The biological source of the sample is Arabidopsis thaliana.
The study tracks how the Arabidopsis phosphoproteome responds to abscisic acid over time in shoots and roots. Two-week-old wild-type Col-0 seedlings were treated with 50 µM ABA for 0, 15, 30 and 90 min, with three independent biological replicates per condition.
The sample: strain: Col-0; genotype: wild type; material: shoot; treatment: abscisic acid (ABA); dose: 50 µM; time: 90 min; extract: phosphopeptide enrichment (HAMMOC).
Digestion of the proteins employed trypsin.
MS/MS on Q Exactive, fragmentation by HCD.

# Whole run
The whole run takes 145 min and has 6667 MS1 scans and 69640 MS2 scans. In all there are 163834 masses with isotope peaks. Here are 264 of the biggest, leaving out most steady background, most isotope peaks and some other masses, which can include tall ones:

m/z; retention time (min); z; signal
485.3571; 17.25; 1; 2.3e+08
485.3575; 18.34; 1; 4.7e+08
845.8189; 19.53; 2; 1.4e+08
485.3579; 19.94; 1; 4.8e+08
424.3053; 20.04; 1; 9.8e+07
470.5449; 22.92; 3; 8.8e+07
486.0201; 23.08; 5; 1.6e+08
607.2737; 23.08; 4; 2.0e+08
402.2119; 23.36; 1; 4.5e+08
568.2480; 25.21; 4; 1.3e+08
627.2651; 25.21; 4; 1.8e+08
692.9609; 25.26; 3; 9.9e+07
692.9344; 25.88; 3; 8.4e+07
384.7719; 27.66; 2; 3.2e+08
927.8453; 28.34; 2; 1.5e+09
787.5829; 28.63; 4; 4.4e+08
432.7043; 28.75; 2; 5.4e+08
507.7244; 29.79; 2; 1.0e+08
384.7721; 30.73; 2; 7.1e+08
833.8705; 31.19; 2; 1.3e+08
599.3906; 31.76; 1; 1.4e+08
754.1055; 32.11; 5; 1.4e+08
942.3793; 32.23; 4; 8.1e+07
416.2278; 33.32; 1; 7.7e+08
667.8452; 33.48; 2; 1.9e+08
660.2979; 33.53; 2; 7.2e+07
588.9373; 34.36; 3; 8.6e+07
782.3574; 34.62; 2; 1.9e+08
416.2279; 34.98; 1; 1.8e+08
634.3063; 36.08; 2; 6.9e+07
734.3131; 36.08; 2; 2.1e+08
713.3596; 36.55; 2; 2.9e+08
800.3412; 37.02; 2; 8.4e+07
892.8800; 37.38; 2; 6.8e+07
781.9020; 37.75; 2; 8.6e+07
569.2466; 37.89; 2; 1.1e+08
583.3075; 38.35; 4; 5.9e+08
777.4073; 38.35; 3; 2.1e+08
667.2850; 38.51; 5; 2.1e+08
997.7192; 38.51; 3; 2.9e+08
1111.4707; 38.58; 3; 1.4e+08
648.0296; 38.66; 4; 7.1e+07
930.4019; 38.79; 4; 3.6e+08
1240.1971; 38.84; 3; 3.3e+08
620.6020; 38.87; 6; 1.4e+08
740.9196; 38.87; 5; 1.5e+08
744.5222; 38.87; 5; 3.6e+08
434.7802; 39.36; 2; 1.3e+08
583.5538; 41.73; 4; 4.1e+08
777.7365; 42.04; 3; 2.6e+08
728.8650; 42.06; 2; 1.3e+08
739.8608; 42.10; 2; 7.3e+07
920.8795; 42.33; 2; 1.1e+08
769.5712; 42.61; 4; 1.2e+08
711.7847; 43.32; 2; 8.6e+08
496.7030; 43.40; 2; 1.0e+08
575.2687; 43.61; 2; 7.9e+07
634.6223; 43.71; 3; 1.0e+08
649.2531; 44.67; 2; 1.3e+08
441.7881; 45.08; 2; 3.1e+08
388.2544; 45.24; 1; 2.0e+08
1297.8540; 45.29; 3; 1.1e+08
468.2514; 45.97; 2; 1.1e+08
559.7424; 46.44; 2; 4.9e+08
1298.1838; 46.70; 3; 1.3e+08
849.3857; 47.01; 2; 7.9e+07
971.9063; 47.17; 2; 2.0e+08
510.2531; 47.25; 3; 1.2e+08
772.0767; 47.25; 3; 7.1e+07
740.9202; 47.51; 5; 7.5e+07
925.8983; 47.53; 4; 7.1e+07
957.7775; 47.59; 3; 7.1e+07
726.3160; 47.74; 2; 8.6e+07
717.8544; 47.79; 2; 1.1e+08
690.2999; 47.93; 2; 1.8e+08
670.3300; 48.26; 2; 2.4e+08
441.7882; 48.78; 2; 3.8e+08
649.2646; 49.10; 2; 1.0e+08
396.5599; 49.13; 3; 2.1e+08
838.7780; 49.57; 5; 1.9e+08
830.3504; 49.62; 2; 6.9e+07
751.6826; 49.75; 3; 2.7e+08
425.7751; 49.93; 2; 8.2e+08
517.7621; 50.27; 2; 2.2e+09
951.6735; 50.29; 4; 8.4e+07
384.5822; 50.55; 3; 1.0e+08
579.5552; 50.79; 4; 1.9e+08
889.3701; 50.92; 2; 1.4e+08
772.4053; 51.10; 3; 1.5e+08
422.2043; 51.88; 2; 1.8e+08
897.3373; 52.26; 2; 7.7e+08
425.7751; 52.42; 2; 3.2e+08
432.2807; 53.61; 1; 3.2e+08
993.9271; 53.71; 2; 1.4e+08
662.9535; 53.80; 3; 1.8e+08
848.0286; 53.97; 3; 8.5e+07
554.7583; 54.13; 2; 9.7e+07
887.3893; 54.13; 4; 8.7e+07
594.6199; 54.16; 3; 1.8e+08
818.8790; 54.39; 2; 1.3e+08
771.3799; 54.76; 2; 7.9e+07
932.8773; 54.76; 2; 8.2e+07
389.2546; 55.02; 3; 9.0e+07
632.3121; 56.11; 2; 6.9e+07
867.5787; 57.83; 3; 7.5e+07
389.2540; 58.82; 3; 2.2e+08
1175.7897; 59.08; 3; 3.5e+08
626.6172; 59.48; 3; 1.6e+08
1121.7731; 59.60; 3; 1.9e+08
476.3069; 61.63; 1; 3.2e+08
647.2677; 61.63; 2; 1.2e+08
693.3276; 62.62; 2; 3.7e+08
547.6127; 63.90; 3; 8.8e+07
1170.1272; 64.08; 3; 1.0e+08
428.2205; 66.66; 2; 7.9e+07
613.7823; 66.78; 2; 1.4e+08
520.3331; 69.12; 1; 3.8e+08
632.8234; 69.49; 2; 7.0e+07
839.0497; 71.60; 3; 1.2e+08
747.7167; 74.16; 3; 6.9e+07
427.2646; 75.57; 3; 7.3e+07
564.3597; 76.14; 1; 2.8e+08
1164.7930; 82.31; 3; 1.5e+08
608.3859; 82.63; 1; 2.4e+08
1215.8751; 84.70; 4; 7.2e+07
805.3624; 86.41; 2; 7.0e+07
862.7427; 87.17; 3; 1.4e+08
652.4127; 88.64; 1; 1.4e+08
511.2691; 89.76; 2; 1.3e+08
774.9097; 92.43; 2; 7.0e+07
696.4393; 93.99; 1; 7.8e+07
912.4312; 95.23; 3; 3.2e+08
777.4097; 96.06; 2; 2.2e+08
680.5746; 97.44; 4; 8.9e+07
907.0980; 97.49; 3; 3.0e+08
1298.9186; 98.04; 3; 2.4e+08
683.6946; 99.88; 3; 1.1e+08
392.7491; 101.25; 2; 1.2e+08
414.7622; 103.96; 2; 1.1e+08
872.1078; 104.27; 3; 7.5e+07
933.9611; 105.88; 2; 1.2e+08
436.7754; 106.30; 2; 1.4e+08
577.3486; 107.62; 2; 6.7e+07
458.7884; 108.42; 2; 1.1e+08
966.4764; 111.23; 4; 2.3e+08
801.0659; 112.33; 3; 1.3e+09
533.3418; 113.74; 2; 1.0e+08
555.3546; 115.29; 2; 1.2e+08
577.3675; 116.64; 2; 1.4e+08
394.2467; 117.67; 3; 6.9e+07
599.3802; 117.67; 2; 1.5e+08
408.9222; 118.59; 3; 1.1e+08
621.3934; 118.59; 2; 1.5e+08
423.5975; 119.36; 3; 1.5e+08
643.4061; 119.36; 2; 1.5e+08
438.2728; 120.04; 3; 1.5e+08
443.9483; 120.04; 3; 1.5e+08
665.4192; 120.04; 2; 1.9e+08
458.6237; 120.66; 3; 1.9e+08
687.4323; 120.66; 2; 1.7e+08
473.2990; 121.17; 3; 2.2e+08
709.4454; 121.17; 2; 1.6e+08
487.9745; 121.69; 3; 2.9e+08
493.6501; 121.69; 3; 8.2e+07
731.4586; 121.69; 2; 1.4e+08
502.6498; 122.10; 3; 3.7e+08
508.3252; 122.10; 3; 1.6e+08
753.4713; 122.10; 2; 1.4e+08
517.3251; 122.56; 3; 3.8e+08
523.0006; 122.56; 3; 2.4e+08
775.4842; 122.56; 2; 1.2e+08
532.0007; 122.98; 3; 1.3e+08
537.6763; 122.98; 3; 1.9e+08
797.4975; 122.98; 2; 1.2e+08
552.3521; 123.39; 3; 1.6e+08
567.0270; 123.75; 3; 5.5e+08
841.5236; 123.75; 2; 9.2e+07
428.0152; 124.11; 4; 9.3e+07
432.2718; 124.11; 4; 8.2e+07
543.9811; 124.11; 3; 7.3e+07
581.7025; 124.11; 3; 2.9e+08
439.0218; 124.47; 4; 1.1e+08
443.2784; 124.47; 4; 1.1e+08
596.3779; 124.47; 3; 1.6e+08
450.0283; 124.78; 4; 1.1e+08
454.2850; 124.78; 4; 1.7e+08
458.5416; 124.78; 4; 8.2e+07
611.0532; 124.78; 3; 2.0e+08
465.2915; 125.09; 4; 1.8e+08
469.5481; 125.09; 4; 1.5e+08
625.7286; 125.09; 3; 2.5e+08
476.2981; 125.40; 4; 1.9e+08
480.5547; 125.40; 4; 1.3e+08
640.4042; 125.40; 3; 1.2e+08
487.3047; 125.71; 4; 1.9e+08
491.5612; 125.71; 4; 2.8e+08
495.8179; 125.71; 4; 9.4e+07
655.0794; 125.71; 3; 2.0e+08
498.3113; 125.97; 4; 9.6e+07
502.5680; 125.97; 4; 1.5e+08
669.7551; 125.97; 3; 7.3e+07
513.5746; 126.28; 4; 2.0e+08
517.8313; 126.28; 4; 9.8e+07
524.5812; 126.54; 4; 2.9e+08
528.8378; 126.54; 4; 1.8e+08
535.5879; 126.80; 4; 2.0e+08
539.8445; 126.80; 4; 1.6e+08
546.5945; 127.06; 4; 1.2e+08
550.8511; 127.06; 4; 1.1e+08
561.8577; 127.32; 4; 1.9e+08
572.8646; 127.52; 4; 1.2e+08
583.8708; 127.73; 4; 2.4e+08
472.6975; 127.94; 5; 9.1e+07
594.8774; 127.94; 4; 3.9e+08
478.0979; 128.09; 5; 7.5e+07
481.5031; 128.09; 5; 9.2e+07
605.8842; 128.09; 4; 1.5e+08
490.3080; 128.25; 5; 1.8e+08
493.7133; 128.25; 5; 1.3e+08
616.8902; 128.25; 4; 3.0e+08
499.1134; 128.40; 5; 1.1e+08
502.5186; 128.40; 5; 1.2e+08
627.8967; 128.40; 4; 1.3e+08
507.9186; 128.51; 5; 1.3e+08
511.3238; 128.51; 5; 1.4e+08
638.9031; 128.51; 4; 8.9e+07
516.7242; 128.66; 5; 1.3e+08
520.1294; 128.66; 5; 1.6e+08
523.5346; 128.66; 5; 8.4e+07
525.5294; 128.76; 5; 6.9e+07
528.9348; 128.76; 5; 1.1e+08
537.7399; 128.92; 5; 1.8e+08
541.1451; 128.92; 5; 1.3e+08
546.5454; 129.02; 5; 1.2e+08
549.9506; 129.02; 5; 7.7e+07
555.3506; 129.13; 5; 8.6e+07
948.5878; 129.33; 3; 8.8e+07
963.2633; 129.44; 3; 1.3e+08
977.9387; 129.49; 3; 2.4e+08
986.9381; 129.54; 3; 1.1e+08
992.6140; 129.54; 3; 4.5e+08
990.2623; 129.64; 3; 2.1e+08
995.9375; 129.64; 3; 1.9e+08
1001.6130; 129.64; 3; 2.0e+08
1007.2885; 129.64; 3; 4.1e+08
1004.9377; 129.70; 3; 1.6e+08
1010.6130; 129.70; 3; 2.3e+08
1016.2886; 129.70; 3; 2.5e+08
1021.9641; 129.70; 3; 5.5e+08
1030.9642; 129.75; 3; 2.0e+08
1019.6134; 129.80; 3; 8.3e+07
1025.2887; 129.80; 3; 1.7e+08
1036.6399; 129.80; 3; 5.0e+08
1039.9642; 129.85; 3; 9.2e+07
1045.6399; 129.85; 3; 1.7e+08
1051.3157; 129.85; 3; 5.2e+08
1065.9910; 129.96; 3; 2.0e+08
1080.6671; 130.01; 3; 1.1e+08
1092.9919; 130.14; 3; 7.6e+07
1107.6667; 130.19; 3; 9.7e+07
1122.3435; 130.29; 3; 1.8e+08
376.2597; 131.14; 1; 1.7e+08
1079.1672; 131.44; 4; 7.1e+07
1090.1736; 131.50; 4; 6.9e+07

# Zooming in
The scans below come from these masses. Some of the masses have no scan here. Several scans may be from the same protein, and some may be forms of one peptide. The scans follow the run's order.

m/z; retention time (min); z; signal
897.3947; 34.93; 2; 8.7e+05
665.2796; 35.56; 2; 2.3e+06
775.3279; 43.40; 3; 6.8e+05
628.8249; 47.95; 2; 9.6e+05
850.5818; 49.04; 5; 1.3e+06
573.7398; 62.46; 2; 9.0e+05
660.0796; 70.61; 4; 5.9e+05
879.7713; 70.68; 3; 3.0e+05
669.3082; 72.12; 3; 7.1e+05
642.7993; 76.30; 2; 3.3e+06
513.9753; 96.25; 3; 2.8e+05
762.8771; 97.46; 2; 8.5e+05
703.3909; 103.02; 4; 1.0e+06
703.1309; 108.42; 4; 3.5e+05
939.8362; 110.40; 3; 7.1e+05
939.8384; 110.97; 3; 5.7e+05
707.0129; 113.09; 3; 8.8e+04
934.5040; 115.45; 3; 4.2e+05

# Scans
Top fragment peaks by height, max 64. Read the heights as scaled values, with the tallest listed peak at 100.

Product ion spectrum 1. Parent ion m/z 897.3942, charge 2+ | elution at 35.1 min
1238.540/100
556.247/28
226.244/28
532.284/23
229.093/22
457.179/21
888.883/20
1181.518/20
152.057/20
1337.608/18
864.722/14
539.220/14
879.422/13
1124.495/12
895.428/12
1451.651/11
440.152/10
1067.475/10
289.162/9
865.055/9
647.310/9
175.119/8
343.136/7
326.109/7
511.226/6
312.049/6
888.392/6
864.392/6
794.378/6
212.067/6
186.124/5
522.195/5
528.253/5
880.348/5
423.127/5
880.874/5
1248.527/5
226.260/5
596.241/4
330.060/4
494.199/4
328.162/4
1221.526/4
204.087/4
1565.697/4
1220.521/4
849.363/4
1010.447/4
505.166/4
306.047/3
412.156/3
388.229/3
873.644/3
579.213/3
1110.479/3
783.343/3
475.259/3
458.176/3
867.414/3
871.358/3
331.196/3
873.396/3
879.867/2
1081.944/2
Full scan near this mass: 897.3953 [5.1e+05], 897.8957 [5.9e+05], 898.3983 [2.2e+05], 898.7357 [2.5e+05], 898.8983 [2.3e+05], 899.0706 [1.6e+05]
Assignments: 175.119 is y_1, 212.067 is b_2-NH3, 229.093 is b_2, 289.162 is y_2, 326.109 is b_3-NH3, 328.162 is internal-NNV, 343.136 is b_3, 388.229 is y_3, 440.152 is b_4-NH3, 457.179 is b_4, 475.259 is y_4, 528.253 is a_5, 532.284 is y_5, 539.220 is b_5-NH3, 556.247 is b_5, 596.241 is b_6-NH3, 647.310 is y_6, 783.343 is y_16++, 794.378 is y_7, 888.392 is precursor-H2O++, 888.883 is precursor-NH3++, 895.428 is y_8, 1010.447 is y_9, 1067.475 is y_10, 1124.495 is y_11, 1181.518 is y_12, 1220.521 is y_13-H2O, 1221.526 is y_13-H2O M+1, 1238.540 is y_13, 1337.608 is y_14, 1451.651 is y_15, 1565.697 is y_16
Top hit: NNNNVGGGGDTFDGSVNR - high, 99%
From: Homeobox-leucine zipper protein ANTHOCYANINLESS 2 (ANL2, Q0WV12)

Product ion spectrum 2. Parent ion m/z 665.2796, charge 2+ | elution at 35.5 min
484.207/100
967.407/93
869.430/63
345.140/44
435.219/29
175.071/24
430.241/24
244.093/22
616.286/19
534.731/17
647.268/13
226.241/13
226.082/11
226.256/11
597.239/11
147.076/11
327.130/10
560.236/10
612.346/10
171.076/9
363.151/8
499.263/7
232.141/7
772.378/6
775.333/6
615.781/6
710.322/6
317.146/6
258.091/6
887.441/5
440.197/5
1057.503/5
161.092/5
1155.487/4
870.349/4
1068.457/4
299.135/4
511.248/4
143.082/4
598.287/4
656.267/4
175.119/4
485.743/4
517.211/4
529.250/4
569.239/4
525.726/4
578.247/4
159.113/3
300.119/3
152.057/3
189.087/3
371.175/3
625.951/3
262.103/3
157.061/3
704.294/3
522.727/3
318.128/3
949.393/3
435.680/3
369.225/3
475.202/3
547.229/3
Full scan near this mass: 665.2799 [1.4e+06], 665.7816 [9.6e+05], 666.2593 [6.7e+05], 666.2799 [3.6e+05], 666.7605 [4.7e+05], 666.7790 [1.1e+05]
Assignments: 147.076 is a_2, 157.061 is b_2-H2O, 161.092 is internal-ST-CO, 171.076 is internal-ST-H2O, 175.071 is b_2, 175.119 is y_1, 189.087 is internal-ST, 232.141 is y_2, 244.093 is b_3-H2O, 258.091 is internal-PC(cam), 262.103 is b_3, 345.140 is b_4-H2O, 363.151 is b_4, 371.175 is internal-PC(cam)L, 430.241 is y_4, 435.219 is y_8-H3PO4++, 435.680 is y_7++, 475.202 is y_8-H2O++, 484.207 is y_8++, 485.743 is y_9-H3PO4++, 499.263 is y_5-H3PO4, 525.726 is y_9-H2O++, 534.731 is y_9++, 569.239 is y_10-H2O++, 578.247 is y_10++, 597.239 is y_5, 612.346 is y_6-H3PO4, 616.286 is precursor-H3PO4++, 656.267 is precursor-H2O++, 710.322 is y_6, 772.378 is y_7-H3PO4, 869.430 is y_8-H3PO4, 870.349 is y_7, 949.393 is y_8-H2O, 967.407 is y_8, 1057.503 is y_10-H3PO4, 1068.457 is y_9, 1155.487 is y_10
Top hit: SSSTPC(cam)LS(ph)PTGR - high, 99%
From: Phosphatidylinositol 4-kinase gamma 7 (PI4KG7, Q9SI52)

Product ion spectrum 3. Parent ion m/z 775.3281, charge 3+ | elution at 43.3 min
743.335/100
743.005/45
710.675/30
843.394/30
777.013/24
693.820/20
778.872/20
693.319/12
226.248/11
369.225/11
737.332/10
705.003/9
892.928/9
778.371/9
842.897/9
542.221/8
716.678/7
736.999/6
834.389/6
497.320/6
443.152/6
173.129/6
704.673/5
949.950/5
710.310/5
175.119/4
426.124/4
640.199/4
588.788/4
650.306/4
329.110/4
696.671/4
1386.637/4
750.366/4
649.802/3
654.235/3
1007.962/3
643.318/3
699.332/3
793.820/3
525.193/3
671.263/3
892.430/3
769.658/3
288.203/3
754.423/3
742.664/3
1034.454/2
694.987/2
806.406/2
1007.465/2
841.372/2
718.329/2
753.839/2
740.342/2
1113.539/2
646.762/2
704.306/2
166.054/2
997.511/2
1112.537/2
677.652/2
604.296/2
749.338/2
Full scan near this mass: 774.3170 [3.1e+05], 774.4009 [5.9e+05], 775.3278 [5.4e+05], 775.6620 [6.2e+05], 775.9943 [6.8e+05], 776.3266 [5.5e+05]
Assignments: 175.119 is y_1, 329.110 is b_4-H3PO4, 369.225 is y_3, 443.152 is b_5-H3PO4, 497.320 is y_4, 542.221 is b_6-H3PO4, 640.199 is b_6, 649.802 is y_12++, 650.306 is y_12++ M+1, 671.263 is b_7-H3PO4, 693.319 is y_13++, 693.820 is y_13++ M+1, 742.664 is precursor-H3PO4+++, 754.423 is y_7, 769.658 is precursor-NH3+++, 778.371 is y_15++, 834.389 is y_16-NH3++, 841.372 is b_9-H3PO4, 842.897 is y_16++, 892.430 is y_17++, 997.511 is y_9, 1112.537 is y_10, 1113.539 is y_10 M+1
Top hit: S(ph)GSDNVEGISGEDQDAADKPPR - low, 55%; or SGS(ph)DNVEGISGEDQDAADKPPR - low, 40%
These differ only in where the modification sits.
From: Homeobox-leucine zipper protein ANTHOCYANINLESS 2 (ANL2, Q0WV12)

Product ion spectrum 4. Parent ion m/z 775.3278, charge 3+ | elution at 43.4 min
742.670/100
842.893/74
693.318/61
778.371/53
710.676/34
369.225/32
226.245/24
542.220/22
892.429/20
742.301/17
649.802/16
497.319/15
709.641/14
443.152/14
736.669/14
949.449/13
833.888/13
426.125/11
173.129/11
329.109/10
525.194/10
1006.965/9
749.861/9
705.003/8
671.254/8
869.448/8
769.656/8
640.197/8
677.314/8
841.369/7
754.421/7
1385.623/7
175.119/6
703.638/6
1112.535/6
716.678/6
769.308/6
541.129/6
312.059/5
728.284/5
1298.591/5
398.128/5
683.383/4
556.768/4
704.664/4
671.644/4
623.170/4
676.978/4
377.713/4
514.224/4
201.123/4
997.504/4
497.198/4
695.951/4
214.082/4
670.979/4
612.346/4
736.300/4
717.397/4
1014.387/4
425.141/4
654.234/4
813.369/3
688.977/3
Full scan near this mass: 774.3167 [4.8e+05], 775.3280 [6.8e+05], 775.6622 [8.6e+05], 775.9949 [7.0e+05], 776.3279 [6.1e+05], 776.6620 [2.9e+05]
Assignments: 173.129 is internal-IS-CO, 175.119 is y_1, 201.123 is internal-IS, 214.082 is b_3-H3PO4, 312.059 is b_3, 329.109 is b_4-H3PO4, 369.225 is y_3, 377.713 is y_7++, 443.152 is b_5-H3PO4, 497.319 is y_4, 541.129 is b_5, 542.220 is b_6-H3PO4, 556.768 is y_10++, 612.346 is y_5, 623.170 is b_6-NH3, 640.197 is b_6, 649.802 is y_12++, 671.644 is y_19+++, 683.383 is y_6, 693.318 is y_13++, 728.284 is b_8-H3PO4, 742.670 is precursor-H3PO4+++, 749.861 is y_14++, 754.421 is y_7, 769.656 is precursor-NH3+++, 778.371 is y_15++, 833.888 is y_16-H2O++, 841.369 is b_9-H3PO4, 842.893 is y_16++, 869.448 is y_8, 892.429 is y_17++, 949.449 is y_18++, 997.504 is y_9, 1006.965 is y_19++, 1112.535 is y_10, 1298.591 is y_12, 1385.623 is y_13
Top hit: S(ph)GSDNVEGISGEDQDAADKPPR - medium, 65%; or SGS(ph)DNVEGISGEDQDAADKPPR - very low, 30%
These differ only in where the modification sits.
From: Homeobox-leucine zipper protein ANTHOCYANINLESS 2 (ANL2, Q0WV12)

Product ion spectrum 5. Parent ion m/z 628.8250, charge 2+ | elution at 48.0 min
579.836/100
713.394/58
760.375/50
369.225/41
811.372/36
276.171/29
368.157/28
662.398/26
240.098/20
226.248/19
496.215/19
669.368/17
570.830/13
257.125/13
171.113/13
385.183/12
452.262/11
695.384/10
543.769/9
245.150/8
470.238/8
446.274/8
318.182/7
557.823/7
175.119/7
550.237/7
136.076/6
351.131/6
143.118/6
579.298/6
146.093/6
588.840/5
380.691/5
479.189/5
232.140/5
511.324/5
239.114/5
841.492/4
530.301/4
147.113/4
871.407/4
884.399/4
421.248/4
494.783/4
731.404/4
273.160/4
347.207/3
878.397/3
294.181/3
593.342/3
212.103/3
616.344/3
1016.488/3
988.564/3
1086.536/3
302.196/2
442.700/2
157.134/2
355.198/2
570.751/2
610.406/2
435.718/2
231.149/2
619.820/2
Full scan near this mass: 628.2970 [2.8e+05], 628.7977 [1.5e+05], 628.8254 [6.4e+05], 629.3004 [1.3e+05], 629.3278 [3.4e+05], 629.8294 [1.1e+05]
Assignments: 143.118 is a_2, 171.113 is b_2, 175.119 is y_1, 232.140 is y_2, 276.171 is internal-FK, 318.182 is b_3, 347.207 is internal-AFK, 421.248 is y_8-H3PO4++, 446.274 is b_4, 470.238 is y_8++, 494.783 is y_9-H3PO4++, 530.301 is y_10-H3PO4++, 543.769 is y_9++, 579.836 is precursor-H3PO4++, 616.344 is y_6-H3PO4, 619.820 is precursor-H2O++, 713.394 is b_7-H3PO4, 811.372 is b_7, 841.492 is y_8-H3PO4, 988.564 is y_9-H3PO4, 1086.536 is y_9
Top hit: VAFKPTS(ph)TIGR - low, 45%; or VAFKPTST(ph)IGR - very low, 30%; or VAFKPT(ph)STIGR - very low, 20%
These differ only in where the modification sits.
From: Chorismate synthase, chloroplastic (EMB1144, P57720)

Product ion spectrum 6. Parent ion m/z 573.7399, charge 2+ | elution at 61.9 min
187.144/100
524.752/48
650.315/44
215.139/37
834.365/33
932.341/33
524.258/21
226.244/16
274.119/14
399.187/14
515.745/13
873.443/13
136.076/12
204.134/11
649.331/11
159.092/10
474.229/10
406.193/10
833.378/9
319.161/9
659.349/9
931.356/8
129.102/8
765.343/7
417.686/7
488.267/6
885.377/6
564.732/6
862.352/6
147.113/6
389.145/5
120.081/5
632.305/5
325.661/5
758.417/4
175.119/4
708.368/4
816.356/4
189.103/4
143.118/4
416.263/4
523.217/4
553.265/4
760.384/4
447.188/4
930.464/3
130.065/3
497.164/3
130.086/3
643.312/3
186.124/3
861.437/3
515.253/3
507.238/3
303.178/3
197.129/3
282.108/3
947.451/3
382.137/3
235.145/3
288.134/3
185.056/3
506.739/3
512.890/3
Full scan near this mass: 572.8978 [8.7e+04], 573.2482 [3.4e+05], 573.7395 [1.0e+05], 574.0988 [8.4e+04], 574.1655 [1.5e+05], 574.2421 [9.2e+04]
Assignments: nothing assigned
Top hit: none found

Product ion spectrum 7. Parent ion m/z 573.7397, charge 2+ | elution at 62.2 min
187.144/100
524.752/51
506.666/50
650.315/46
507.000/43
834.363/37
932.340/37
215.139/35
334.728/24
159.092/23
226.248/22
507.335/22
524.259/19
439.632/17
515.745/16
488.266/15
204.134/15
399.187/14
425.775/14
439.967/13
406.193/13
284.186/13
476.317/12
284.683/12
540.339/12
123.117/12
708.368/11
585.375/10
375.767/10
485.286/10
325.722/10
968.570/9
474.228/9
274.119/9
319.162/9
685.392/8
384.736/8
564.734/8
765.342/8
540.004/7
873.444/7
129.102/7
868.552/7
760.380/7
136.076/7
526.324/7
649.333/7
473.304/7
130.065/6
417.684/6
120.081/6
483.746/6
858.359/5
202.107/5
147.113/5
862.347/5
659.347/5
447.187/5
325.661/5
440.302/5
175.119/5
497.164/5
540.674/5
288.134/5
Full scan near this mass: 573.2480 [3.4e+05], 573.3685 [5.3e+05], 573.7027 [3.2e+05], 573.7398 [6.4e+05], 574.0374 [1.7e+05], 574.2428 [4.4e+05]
Assignments: nothing assigned
Top hit: unassigned

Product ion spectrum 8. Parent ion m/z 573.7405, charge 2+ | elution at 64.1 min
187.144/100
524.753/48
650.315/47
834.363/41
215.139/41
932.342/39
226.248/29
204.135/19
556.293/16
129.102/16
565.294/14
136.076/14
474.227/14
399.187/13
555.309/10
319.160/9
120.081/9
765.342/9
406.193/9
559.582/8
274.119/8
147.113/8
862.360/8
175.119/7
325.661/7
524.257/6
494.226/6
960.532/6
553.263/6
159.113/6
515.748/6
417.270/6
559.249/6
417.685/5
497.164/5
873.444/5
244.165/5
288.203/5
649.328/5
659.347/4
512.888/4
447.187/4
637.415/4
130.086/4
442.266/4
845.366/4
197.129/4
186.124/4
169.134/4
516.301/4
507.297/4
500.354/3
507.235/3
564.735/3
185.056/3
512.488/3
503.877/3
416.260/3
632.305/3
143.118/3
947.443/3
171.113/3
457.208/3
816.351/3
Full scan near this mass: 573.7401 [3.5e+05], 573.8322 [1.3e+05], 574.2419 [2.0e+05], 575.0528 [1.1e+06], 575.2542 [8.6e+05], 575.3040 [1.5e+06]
Assignments: nothing assigned
Top hit: no confident match

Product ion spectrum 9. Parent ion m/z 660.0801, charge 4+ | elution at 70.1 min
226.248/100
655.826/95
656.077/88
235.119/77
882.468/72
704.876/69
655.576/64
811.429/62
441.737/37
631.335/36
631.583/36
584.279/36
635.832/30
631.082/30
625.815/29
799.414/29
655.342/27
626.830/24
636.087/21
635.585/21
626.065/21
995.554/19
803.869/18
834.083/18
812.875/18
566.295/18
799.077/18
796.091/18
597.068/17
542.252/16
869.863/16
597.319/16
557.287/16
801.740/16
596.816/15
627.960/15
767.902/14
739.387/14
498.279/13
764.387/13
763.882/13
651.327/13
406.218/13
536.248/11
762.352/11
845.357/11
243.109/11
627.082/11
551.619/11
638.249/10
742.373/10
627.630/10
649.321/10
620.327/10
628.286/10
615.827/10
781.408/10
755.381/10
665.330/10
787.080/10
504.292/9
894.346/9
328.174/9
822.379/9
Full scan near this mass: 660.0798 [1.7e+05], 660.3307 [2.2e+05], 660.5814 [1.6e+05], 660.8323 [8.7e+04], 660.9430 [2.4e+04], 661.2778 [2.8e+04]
Assignments: 235.119 is b_2, 328.174 is y_5++, 406.218 is y_7++, 441.737 is y_8++, 498.279 is y_9++, 504.292 is b_5, 566.295 is b_11-H3PO4++, 625.815 is y_24++++, 626.065 is y_24++++ M+1, 635.585 is precursor-H3PO4++++, 635.832 is precursor-H3PO4++++ M+1, 636.087 is precursor-H3PO4++++ M+2, 655.342 is y_5, 655.576 is precursor-H2O++++, 655.826 is precursor-NH3++++, 656.077 is precursor-NH3++++ M+1, 704.876 is y_14++, 739.387 is y_15-H3PO4++, 762.352 is b_15-H2O++, 811.429 is y_7, 812.875 is b_16-H2O++, 834.083 is y_24+++, 882.468 is y_8, 995.554 is y_9
Top hit: HPGVLKDDVTS(ph)PGGTTIAGVHELEK - low, 45%; or HPGVLKDDVTS(ph)PGGTTIAGVHEIEK - low, 45%
The I/L forms fit the peaks equally well.
From: Pyrroline-5-carboxylate reductase (PROC1, P54904)

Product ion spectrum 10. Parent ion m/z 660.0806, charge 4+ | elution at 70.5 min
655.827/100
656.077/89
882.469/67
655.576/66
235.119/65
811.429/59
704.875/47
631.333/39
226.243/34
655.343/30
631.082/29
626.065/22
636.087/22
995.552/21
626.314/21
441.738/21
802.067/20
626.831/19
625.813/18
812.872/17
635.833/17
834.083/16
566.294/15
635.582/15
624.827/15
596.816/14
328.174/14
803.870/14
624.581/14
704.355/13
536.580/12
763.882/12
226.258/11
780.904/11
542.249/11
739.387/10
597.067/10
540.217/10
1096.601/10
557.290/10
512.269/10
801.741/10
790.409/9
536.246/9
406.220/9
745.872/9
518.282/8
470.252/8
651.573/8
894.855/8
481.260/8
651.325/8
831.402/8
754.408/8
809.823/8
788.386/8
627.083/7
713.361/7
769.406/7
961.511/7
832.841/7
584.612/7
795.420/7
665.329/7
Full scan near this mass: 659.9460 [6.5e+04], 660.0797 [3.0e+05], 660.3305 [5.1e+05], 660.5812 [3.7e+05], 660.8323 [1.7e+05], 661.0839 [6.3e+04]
Assignments: 235.119 is b_2, 328.174 is y_5++, 406.220 is y_7++, 441.738 is y_8++, 470.252 is y_14+++, 481.260 is b_9++, 518.282 is y_4, 566.294 is b_11-H3PO4++, 625.813 is y_24++++, 626.065 is y_24++++ M+1, 626.314 is y_24++++ M+2, 635.582 is precursor-H3PO4++++, 635.833 is precursor-H3PO4++++ M+1, 636.087 is precursor-H3PO4++++ M+2, 655.343 is y_5, 655.576 is precursor-H2O++++, 655.827 is precursor-NH3++++, 656.077 is precursor-NH3++++ M+1, 704.875 is y_14++, 739.387 is y_15-H3PO4++, 754.408 is y_6, 811.429 is y_7, 812.872 is b_16-H2O++, 834.083 is y_24+++, 882.469 is y_8, 961.511 is b_9, 995.552 is y_9, 1096.601 is y_10
Top hit: HPGVLKDDVTS(ph)PGGTTIAGVHELEK - low, 50%; or HPGVLKDDVTS(ph)PGGTTIAGVHEIEK - low, 50%
The I/L forms fit the peaks equally well.
From: Pyrroline-5-carboxylate reductase (PROC1, P54904)

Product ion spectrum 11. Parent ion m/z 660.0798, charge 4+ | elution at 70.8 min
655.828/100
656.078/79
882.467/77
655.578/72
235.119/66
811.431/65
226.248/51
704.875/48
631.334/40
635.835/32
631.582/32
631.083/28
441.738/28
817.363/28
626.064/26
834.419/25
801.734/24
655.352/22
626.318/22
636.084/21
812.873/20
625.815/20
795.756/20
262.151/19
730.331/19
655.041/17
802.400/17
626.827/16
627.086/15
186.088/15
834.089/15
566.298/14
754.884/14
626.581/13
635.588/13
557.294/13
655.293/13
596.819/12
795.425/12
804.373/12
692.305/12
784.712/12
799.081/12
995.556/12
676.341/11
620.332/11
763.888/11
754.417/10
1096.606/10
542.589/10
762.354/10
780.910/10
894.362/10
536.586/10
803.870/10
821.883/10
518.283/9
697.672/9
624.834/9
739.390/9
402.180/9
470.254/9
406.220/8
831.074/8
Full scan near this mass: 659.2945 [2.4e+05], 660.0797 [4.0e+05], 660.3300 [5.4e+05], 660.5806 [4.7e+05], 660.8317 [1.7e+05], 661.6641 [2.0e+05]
Assignments: 235.119 is b_2, 406.220 is y_7++, 441.738 is y_8++, 470.254 is y_14+++, 518.283 is y_4, 566.298 is b_11-H3PO4++, 625.815 is y_24++++, 626.064 is y_24++++ M+1, 626.318 is y_24++++ M+2, 635.588 is precursor-H3PO4++++, 635.835 is precursor-H3PO4++++ M+1, 636.084 is precursor-H3PO4++++ M+2, 655.293 is b_12-NH3++, 655.352 is y_5, 655.578 is precursor-H2O++++, 655.828 is precursor-NH3++++, 656.078 is precursor-NH3++++ M+1, 704.875 is y_14++, 739.390 is y_15-H3PO4++, 754.417 is y_6, 762.354 is b_15-H2O++, 801.734 is y_23+++, 811.431 is y_7, 812.873 is b_16-H2O++, 821.883 is b_16++, 831.074 is b_24+++, 834.089 is y_24+++, 834.419 is y_24+++ M+1, 882.467 is y_8, 995.556 is y_9, 1096.606 is y_10
Top hit: HPGVLKDDVTS(ph)PGGTTIAGVHELEK - fairly high, 90%
From: Pyrroline-5-carboxylate reductase (PROC1, P54904)

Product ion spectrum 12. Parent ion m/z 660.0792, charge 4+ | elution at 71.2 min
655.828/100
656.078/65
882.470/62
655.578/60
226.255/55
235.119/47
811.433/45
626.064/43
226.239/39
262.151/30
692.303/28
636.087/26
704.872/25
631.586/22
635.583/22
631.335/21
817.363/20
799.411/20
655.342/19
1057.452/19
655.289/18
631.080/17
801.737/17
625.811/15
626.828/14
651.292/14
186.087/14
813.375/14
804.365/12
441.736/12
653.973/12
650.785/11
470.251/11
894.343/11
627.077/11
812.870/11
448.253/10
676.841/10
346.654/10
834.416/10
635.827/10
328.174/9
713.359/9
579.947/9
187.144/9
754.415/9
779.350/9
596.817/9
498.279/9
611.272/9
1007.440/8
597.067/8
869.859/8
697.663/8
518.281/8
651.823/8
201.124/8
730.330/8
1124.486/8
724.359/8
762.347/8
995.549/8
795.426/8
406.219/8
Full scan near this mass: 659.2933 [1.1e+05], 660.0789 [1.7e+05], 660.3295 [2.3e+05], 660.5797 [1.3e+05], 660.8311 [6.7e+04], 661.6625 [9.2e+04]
Same precursor as scan 11 and at about the same time. The peaks in common include scan 11's y_7++, y_8, y_8++, y_9, y_14++, y_14+++, y_23+++ and y_24++++.
Assignments: 201.124 is internal-VT, 235.119 is b_2, 328.174 is y_5++, 406.219 is y_7++, 441.736 is y_8++, 470.251 is y_14+++, 498.279 is y_9++, 518.281 is y_4, 625.811 is y_24++++, 626.064 is y_24++++ M+1, 635.583 is precursor-H3PO4++++, 655.289 is b_12-NH3++, 655.342 is y_5, 655.578 is precursor-H2O++++, 655.828 is precursor-NH3++++, 656.078 is precursor-NH3++++ M+1, 704.872 is y_14++, 754.415 is y_6, 762.347 is b_15-H2O++, 801.737 is y_23+++, 811.433 is y_7, 812.870 is b_16-H2O++, 813.375 is b_16-NH3++, 882.470 is y_8, 995.549 is y_9
Top hit: HPGVLKDDVTS(ph)PGGTTIAGVHELEK - low, 60%; or HPGVLKDDVT(ph)SPGGTTIAGVHELEK - very low, 15%; or HPGVLKDDVT(ph)SPGGTTIAGVHEIEK - very low, 15%
From: Pyrroline-5-carboxylate reductase (PROC1, P54904)

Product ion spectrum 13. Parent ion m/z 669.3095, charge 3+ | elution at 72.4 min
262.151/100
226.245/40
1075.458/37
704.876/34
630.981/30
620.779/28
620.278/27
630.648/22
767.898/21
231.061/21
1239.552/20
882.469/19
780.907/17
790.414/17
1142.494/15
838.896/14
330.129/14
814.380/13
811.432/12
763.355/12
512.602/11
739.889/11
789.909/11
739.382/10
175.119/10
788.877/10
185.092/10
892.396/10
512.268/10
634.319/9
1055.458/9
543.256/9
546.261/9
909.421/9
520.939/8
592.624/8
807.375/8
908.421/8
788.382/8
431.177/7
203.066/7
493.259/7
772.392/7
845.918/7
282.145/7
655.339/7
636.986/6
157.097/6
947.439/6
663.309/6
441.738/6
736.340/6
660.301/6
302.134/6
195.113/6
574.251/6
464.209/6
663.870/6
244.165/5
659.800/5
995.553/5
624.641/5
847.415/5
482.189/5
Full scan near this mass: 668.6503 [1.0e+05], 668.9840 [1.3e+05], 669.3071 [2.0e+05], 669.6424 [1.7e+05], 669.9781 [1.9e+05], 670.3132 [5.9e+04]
Assignments: 203.066 is a_2, 231.061 is b_2, 302.134 is a_3, 330.129 is b_3, 431.177 is b_4, 441.738 is y_8++, 592.624 is y_17+++, 655.339 is y_5, 663.309 is precursor-H2O+++, 704.876 is y_14++, 739.382 is y_15-H3PO4++, 739.889 is y_15-H3PO4++ M+1, 788.382 is y_15++, 788.877 is y_15++ M+1, 789.909 is y_16-H3PO4++, 790.414 is y_16-H3PO4++ M+1, 811.432 is y_7, 838.896 is y_16++, 882.469 is y_8, 995.553 is y_9
Top hit: DDVTS(ph)PGGTTIAGVHELEK - low, 45%; or DDVTS(ph)PGGTTIAGVHEIEK - low, 45%
The I/L forms fit the peaks equally well.
From: Pyrroline-5-carboxylate reductase (PROC1, P54904)

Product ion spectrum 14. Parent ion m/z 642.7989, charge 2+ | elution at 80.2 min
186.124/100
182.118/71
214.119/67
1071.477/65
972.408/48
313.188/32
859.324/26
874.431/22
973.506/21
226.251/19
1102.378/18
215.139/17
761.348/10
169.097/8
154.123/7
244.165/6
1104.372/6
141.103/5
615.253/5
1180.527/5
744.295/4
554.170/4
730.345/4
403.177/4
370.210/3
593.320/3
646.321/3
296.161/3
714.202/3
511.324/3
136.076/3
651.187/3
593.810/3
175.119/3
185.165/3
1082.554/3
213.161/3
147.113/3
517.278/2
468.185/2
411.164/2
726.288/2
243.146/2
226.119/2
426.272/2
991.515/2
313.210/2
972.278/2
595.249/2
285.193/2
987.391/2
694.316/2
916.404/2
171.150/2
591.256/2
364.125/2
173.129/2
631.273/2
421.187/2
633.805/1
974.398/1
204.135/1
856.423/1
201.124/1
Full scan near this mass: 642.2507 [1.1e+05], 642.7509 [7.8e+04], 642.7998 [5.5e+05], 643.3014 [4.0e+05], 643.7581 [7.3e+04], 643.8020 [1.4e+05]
Assignments: 147.113 is y_1, 185.165 is internal-VL-CO, 186.124 is a_2, 213.161 is internal-VL, 214.119 is b_2, 244.165 is y_2, 285.193 is a_3, 296.161 is b_3-NH3, 313.188 is b_3, 370.210 is y_4-H3PO4, 411.164 is y_3, 426.272 is b_4, 468.185 is y_4, 517.278 is y_5-H3PO4, 593.810 is precursor-H3PO4++, 615.253 is y_5, 646.321 is y_6-H3PO4, 726.288 is y_6-H2O, 744.295 is y_6, 761.348 is y_7-H3PO4, 856.423 is b_8-H2O, 859.324 is y_7, 874.431 is b_8, 972.408 is y_8, 973.506 is y_9-H3PO4, 1071.477 is y_9
Top hit: NVVLDEFGS(ph)PK - high, 99%
From: Chaperonin 60 subunit alpha 1, chloroplastic (CPN60A1, P21238)

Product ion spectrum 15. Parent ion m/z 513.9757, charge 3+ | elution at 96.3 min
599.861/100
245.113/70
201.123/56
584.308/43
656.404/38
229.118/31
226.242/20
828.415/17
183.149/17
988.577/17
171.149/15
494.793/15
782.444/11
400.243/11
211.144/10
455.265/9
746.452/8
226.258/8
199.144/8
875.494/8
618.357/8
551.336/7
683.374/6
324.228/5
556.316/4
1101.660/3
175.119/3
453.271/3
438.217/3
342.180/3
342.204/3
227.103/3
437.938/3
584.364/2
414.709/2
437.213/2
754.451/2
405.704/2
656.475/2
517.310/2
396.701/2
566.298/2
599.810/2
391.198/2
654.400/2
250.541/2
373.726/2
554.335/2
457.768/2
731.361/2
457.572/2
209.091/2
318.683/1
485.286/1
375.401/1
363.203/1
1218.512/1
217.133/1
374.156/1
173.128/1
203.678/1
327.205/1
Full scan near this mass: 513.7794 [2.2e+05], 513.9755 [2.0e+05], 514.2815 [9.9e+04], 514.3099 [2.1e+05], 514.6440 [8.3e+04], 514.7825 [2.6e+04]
Assignments: 175.119 is y_1, 183.149 is internal-IP-CO, 201.123 is a_2, 211.144 is internal-IP, 229.118 is b_2, 324.228 is internal-IIP, 342.204 is b_3, 373.726 is y_6++, 400.243 is y_10+++, 437.938 is y_11+++, 453.271 is b_8-NH3++, 494.793 is y_8++, 517.310 is y_4, 551.336 is y_9++, 599.861 is y_10++, 618.357 is y_5, 656.404 is y_11++, 746.452 is y_6, 875.494 is y_7, 988.577 is y_8, 1101.660 is y_9
Top hit: DIIPILEKTTQLR - high, 99%
From: Chaperonin 60 subunit alpha 1, chloroplastic (CPN60A1, P21238)

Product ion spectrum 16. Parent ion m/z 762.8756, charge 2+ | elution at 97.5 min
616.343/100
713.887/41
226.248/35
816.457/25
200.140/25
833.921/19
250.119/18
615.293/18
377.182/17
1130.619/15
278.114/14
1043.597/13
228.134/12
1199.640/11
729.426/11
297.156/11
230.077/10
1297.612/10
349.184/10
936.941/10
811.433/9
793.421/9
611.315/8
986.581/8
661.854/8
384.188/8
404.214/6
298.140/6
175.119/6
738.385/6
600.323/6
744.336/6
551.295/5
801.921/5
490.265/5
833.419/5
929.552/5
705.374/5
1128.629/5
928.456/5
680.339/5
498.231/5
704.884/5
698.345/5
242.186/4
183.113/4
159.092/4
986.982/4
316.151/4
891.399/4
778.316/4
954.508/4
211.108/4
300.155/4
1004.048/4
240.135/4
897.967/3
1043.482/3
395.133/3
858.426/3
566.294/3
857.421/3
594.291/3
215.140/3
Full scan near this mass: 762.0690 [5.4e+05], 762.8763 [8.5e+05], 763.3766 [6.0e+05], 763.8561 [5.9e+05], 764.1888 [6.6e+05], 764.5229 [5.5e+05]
Assignments: 175.119 is y_1, 200.140 is a_2, 211.108 is b_2-NH3, 228.134 is b_2, 297.156 is b_3-H3PO4, 349.184 is y_3, 384.188 is b_4-H3PO4, 395.133 is b_3, 498.231 is b_6-H3PO4, 600.323 is y_13-H3PO4++, 611.315 is b_7-H3PO4, 616.343 is y_6, 698.345 is b_8-H3PO4, 713.887 is precursor-H3PO4++, 729.426 is y_7, 778.316 is b_8-H2O, 811.433 is b_9-H3PO4, 816.457 is y_8, 891.399 is b_9-H2O, 929.552 is y_9, 1043.597 is y_11, 1130.619 is y_12, 1199.640 is y_13-H3PO4, 1297.612 is y_13
Top hit: NIS(ph)SGGLSIPGLSSR - high, 99%
From: Probable NOT transcription complex subunit VIP2 (VIP2, Q9FPW4)

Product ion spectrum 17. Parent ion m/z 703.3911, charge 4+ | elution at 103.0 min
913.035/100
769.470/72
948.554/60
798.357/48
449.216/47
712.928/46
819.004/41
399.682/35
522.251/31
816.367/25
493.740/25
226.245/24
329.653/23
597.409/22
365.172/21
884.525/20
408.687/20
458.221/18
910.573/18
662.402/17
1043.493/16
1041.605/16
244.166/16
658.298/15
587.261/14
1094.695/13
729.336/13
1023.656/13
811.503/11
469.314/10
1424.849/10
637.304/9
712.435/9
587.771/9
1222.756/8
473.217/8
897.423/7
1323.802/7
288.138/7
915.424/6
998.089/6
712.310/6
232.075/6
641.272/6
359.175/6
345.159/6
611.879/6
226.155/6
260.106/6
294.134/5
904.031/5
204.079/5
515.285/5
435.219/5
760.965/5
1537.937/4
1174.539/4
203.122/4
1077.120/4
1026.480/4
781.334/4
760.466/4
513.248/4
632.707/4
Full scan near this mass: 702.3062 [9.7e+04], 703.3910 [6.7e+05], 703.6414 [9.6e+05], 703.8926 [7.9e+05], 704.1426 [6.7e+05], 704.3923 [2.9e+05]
Assignments: 204.079 is a_2, 226.155 is y_2-H2O, 232.075 is b_2, 244.166 is y_2, 260.106 is internal-AGM, 288.138 is internal-GMV, 345.159 is b_3, 359.175 is internal-VAGM, 469.314 is y_4, 473.217 is b_4, 587.261 is b_5, 597.409 is y_5, 611.879 is y_11++, 632.707 is y_18+++, 641.272 is b_6-NH3, 658.298 is b_6, 662.402 is y_12++, 712.310 is b_7-NH3, 712.435 is y_6, 712.928 is y_13++, 729.336 is b_7, 760.466 is y_14-H2O++, 760.965 is y_14-H2O++ M+1, 769.470 is y_14++, 798.357 is b_8-H2O, 811.503 is y_7, 816.367 is b_8, 819.004 is y_15++, 884.525 is y_16++, 897.423 is b_9-H2O, 904.031 is y_17-H2O++, 910.573 is y_8, 913.035 is y_17++, 948.554 is y_18++, 998.089 is y_19++, 1023.656 is y_9, 1041.605 is y_20++, 1043.493 is b_11, 1077.120 is y_21++, 1094.695 is y_10, 1174.539 is b_12, 1222.756 is y_11, 1323.802 is y_12, 1424.849 is y_13, 1537.937 is y_14
Top hit: C(cam)ALQNAASVAGMVLTTQAIVVDKPKPK - high, 99%
From: Chaperonin 60 subunit alpha 1, chloroplastic (CPN60A1, P21238)

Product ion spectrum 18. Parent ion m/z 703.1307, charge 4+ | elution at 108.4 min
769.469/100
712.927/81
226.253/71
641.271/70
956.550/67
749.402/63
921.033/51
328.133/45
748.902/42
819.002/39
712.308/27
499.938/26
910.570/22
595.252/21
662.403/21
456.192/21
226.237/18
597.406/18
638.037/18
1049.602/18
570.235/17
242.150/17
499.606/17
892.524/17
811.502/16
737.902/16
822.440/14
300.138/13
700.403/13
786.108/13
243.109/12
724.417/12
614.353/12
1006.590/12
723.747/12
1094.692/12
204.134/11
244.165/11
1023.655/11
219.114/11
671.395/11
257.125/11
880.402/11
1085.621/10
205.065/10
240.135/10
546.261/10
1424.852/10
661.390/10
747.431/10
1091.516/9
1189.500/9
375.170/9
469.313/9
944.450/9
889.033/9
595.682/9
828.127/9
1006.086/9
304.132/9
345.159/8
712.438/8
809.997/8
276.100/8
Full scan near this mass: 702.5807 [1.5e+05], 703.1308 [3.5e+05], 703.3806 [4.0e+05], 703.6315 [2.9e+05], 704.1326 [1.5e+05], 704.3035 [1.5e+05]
Against scan 17, this peptide measures about 1.04 Da lighter. The peaks in common include that scan's y_8, y_9, y_10, y_12++, y_13, y_13++, y_14++ and y_15++.
Assignments: 205.065 is internal-GM(ox), 242.150 is internal-LQ, 243.109 is internal-QN, 244.165 is y_2, 257.125 is internal-NAA, 276.100 is internal-AGM(ox), 300.138 is a_3, 304.132 is internal-GM(ox)V, 328.133 is b_3, 375.170 is internal-VAGM(ox), 456.192 is b_4, 469.313 is y_4, 570.235 is b_5, 597.406 is y_5, 614.353 is y_17+++, 638.037 is y_18+++, 641.271 is b_6, 662.403 is y_12++, 712.308 is b_7, 712.438 is y_6, 712.927 is y_13++, 723.747 is y_21+++, 747.431 is y_22+++, 769.469 is y_14++, 809.997 is y_15-H2O++, 811.502 is y_7, 819.002 is y_15++, 828.127 is y_24+++, 880.402 is b_9-H2O, 889.033 is y_17-CH4SO++, 892.524 is y_16++, 910.570 is y_8, 921.033 is y_17++, 956.550 is y_18++, 1006.086 is y_19++, 1006.590 is y_19++ M+1, 1023.655 is y_9, 1049.602 is y_20++, 1094.692 is y_10, 1424.852 is y_13
Top hit: C(pyrocam)ALQNAASVAGM(ox)VLTTQAIVVDKPKPK - medium, 70%; or none of these - very low, 30%
From: Chaperonin 60 subunit alpha 1, chloroplastic (CPN60A1, P21238), if the peptide is right

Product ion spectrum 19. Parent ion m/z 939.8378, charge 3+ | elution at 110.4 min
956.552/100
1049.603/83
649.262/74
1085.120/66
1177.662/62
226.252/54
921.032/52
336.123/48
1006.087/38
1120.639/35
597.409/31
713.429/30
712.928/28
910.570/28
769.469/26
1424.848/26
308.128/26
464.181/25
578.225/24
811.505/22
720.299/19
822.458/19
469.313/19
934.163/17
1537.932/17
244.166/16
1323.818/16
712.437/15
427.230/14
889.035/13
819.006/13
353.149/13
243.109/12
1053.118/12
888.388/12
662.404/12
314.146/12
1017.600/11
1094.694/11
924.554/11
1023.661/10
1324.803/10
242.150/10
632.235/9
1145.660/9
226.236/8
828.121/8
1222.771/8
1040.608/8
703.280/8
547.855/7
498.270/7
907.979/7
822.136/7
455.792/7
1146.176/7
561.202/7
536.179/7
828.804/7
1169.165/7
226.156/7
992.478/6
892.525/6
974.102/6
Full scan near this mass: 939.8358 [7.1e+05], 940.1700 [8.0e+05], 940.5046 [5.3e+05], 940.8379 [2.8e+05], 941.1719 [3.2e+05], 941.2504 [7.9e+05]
Against scan 17, this peptide measures about 6.96 Da heavier. The peaks in common include scan 17's y_9, y_10, y_12++, y_13, y_13++, y_14, y_14++ and y_15++.
Assignments: 226.156 is y_2-H2O, 242.150 is internal-LQ, 243.109 is internal-QN, 244.166 is y_2, 308.128 is a_3, 314.146 is internal-QNA, 336.123 is b_3, 427.230 is internal-ALQN, 455.792 is y_8++, 464.181 is b_4, 469.313 is y_4, 547.855 is y_10++, 561.202 is b_5-NH3, 578.225 is b_5, 597.409 is y_5, 632.235 is b_6-NH3, 649.262 is b_6, 662.404 is y_12++, 712.437 is y_6, 712.928 is y_13++, 713.429 is y_13++ M+1, 720.299 is b_7, 769.469 is y_14++, 811.505 is y_7, 819.006 is y_15++, 888.388 is b_9-H2O, 889.035 is y_17-CH4SO++, 892.525 is y_16++, 910.570 is y_8, 921.032 is y_17++, 924.554 is y_18-CH4SO++, 934.163 is precursor-NH3+++, 956.552 is y_18++, 1006.087 is y_19++, 1017.600 is y_20-CH4SO++, 1023.661 is y_9, 1049.603 is y_20++, 1053.118 is y_21-CH4SO++, 1085.120 is y_21++, 1094.694 is y_10, 1120.639 is y_22++, 1145.660 is y_23-CH4SO++, 1177.662 is y_23++, 1424.848 is y_13, 1537.932 is y_14
Top hit: C(triox)ALQNAASVAGM(ox)VLTTQAIVVDKPKPK - fairly high, 85%; or none of these - very low, 15%
From: Chaperonin 60 subunit alpha 1, chloroplastic (CPN60A1, P21238)

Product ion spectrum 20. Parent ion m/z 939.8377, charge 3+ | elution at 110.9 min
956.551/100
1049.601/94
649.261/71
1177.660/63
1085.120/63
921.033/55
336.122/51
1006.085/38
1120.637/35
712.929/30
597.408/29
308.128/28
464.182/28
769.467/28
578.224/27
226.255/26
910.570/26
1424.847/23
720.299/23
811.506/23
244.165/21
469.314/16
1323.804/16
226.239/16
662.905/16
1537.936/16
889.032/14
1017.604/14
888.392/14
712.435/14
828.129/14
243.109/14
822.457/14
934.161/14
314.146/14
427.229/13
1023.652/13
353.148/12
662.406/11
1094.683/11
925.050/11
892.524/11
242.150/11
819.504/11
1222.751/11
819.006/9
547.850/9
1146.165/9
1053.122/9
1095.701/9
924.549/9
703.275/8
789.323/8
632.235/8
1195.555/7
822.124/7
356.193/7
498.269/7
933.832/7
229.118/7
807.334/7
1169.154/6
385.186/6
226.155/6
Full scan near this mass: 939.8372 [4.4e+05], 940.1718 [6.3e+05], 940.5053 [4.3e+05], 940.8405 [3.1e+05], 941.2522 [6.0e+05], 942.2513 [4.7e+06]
The same precursor as scan 19. Recurring here: scan 19's y_16++, y_17++, y_18++, y_19++, y_20++, y_21++, y_22++ and y_23++.
Assignments: 226.155 is y_2-H2O, 242.150 is internal-LQ, 243.109 is internal-QN, 244.165 is y_2, 308.128 is a_3, 314.146 is internal-QNA, 336.122 is b_3, 356.193 is internal-LQN, 385.186 is internal-QNAA, 427.229 is internal-ALQN, 464.182 is b_4, 469.314 is y_4, 547.850 is y_10++, 578.224 is b_5, 597.408 is y_5, 632.235 is b_6-NH3, 649.261 is b_6, 662.406 is y_12++, 662.905 is y_12++ M+1, 703.275 is b_7-NH3, 712.435 is y_6, 712.929 is y_13++, 720.299 is b_7, 769.467 is y_14++, 789.323 is b_8-H2O, 807.334 is b_8, 811.506 is y_7, 819.006 is y_15++, 819.504 is y_15++ M+1, 828.129 is y_24+++, 888.392 is b_9-H2O, 889.032 is y_17-CH4SO++, 892.524 is y_16++, 910.570 is y_8, 921.033 is y_17++, 924.549 is y_18-CH4SO++, 925.050 is y_18-CH4SO++ M+1, 933.832 is precursor-H2O+++, 934.161 is precursor-NH3+++, 956.551 is y_18++, 1006.085 is y_19++, 1017.604 is y_20-CH4SO++, 1023.652 is y_9, 1049.601 is y_20++, 1053.122 is y_21-CH4SO++, 1085.120 is y_21++, 1120.637 is y_22++, 1169.154 is y_23-NH3++, 1177.660 is y_23++, 1222.751 is y_11, 1323.804 is y_12, 1424.847 is y_13, 1537.936 is y_14
Top hit: C(triox)ALQNAASVAGM(ox)VLTTQAIVVDKPKPK - fairly high, 85%; or none of these - very low, 15%
From: Chaperonin 60 subunit alpha 1, chloroplastic (CPN60A1, P21238)

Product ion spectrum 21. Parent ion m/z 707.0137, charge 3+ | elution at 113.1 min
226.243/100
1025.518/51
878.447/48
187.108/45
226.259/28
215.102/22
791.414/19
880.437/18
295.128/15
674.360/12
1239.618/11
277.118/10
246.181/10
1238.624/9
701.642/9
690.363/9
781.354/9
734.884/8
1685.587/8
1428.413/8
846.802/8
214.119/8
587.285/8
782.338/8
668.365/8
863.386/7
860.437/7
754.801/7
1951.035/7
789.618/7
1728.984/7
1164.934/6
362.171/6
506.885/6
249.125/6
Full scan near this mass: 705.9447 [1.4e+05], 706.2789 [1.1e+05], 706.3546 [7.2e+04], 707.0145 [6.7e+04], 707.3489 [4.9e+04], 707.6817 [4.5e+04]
Assignments: 187.108 is a_2, 214.119 is internal-VN, 215.102 is b_2, 246.181 is y_2, 249.125 is internal-FE-CO, 277.118 is internal-FE, 362.171 is b_3, 690.363 is y_6, 782.338 is b_7, 791.414 is y_7, 860.437 is y_8-H2O, 863.386 is b_8-H2O, 878.447 is y_8, 1025.518 is y_9, 1238.624 is y_11, 1239.618 is y_11 M+1
Top hit: DVFESFGVNVFSTSEEVVK - high, 99%
From: Pyrroline-5-carboxylate reductase (PROC1, P54904)

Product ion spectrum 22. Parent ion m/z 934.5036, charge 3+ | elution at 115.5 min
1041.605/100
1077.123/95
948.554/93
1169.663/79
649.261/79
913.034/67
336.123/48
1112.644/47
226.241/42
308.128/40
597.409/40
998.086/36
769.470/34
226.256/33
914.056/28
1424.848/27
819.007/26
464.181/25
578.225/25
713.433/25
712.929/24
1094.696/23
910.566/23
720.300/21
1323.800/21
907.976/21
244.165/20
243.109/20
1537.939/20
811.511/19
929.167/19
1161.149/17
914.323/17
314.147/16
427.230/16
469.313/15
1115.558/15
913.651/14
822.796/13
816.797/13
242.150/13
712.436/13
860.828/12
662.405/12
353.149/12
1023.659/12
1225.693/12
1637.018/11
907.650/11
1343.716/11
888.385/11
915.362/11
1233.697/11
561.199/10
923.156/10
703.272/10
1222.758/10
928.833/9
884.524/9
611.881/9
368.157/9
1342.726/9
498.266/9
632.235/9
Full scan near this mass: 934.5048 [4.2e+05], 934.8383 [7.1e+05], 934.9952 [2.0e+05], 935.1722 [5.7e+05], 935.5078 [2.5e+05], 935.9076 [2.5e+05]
Compared with scan 17, the neutral mass is about 9.05 Da lighter. The peaks in common include scan 17's y_14++, y_15++, y_16++, y_17++, y_18++, y_19++, y_20++ and y_21++. Moved by the same mass: that scan's b_4 to 464.181, b_5 to 578.225, b_6 to 649.261, b_7 to 720.300.
Assignments: 242.150 is internal-LQ, 243.109 is internal-QN, 244.165 is y_2, 308.128 is a_3, 314.147 is internal-QNA, 336.123 is b_3, 427.230 is internal-ALQN, 464.181 is b_4, 469.313 is y_4, 561.199 is b_5-NH3, 578.225 is b_5, 597.409 is y_5, 611.881 is y_11++, 632.235 is b_6-NH3, 649.261 is b_6, 662.405 is y_12++, 703.272 is b_7-NH3, 712.436 is y_6, 712.929 is y_13++, 713.433 is y_13++ M+1, 720.300 is b_7, 769.470 is y_14++, 811.511 is y_7, 819.007 is y_15++, 822.796 is y_24+++, 884.524 is y_16++, 888.385 is b_9-H2O, 910.566 is y_8, 913.034 is y_17++, 928.833 is precursor-NH3+++, 929.167 is precursor-NH3+++ M+1, 948.554 is y_18++, 998.086 is y_19++, 1023.659 is y_9, 1041.605 is y_20++, 1077.123 is y_21++, 1094.696 is y_10, 1112.644 is y_22++, 1161.149 is y_23-NH3++, 1169.663 is y_23++, 1222.758 is y_11, 1233.697 is y_24++, 1323.800 is y_12, 1424.848 is y_13, 1537.939 is y_14
Top hit: C(triox)ALQNAASVAGMVLTTQAIVVDKPKPK - fairly high, 85%; or none of these - very low, 15%
From: Chaperonin 60 subunit alpha 1, chloroplastic (CPN60A1, P21238)

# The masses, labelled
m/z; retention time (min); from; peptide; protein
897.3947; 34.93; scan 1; NNNNVGGGGDTFDGSVNR; ANL2
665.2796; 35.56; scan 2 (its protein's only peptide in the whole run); SSSTPC(cam)LS(ph)PTGR; PI4KG7 (rests on one peptide)
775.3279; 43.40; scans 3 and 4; S(ph)GSDNVEGISGEDQDAADKPPR (site uncertain); ANL2
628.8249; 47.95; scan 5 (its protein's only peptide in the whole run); VAFKPTS(ph)TIGR (site uncertain); EMB1144 (rests on one peptide)
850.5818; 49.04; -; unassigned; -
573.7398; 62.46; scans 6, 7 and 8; unassigned; -
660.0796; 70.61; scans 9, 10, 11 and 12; HPGVLKDDVTS(ph)PGGTTIAGVHELEK; PROC1
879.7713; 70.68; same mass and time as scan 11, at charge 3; HPGVLKDDVTS(ph)PGGTTIAGVHELEK; PROC1
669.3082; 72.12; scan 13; DDVTS(ph)PGGTTIAGVHELEK (I or L uncertain); PROC1
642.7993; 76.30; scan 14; NVVLDEFGS(ph)PK; CPN60A1
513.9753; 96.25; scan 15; DIIPILEKTTQLR; CPN60A1
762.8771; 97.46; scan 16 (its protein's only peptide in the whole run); NIS(ph)SGGLSIPGLSSR; VIP2 (rests on one peptide)
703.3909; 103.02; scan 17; C(cam)ALQNAASVAGMVLTTQAIVVDKPKPK; CPN60A1
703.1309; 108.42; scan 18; C(pyrocam)ALQNAASVAGM(ox)VLTTQAIVVDKPKPK (uncertain); CPN60A1, if the peptide is right
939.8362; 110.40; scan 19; C(triox)ALQNAASVAGM(ox)VLTTQAIVVDKPKPK; CPN60A1
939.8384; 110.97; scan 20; C(triox)ALQNAASVAGM(ox)VLTTQAIVVDKPKPK; CPN60A1
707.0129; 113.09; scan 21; DVFESFGVNVFSTSEEVVK; PROC1
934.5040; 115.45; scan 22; C(triox)ALQNAASVAGMVLTTQAIVVDKPKPK; CPN60A1

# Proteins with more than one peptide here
- Scans 1, 3 and 4: 2 peptides of Homeobox-leucine zipper protein ANTHOCYANINLESS 2 (ANL2, Q0WV12). These scans cover residues 85-102 and 113-134 of its 802 residues.
- Scans 9, 10, 11, 12, 13 and 21: 3 peptides of Pyrroline-5-carboxylate reductase (PROC1, P54904). These scans cover residues 52-70 and 228-252 of its 276 residues.
- Scans 14, 15, 17, 19, 20 and 22: 3 peptides of Chaperonin 60 subunit alpha 1, chloroplastic (CPN60A1, P21238). These scans cover residues 82-92, 276-288 and 548-574 of its 586 residues. Scan 18 may belong here too.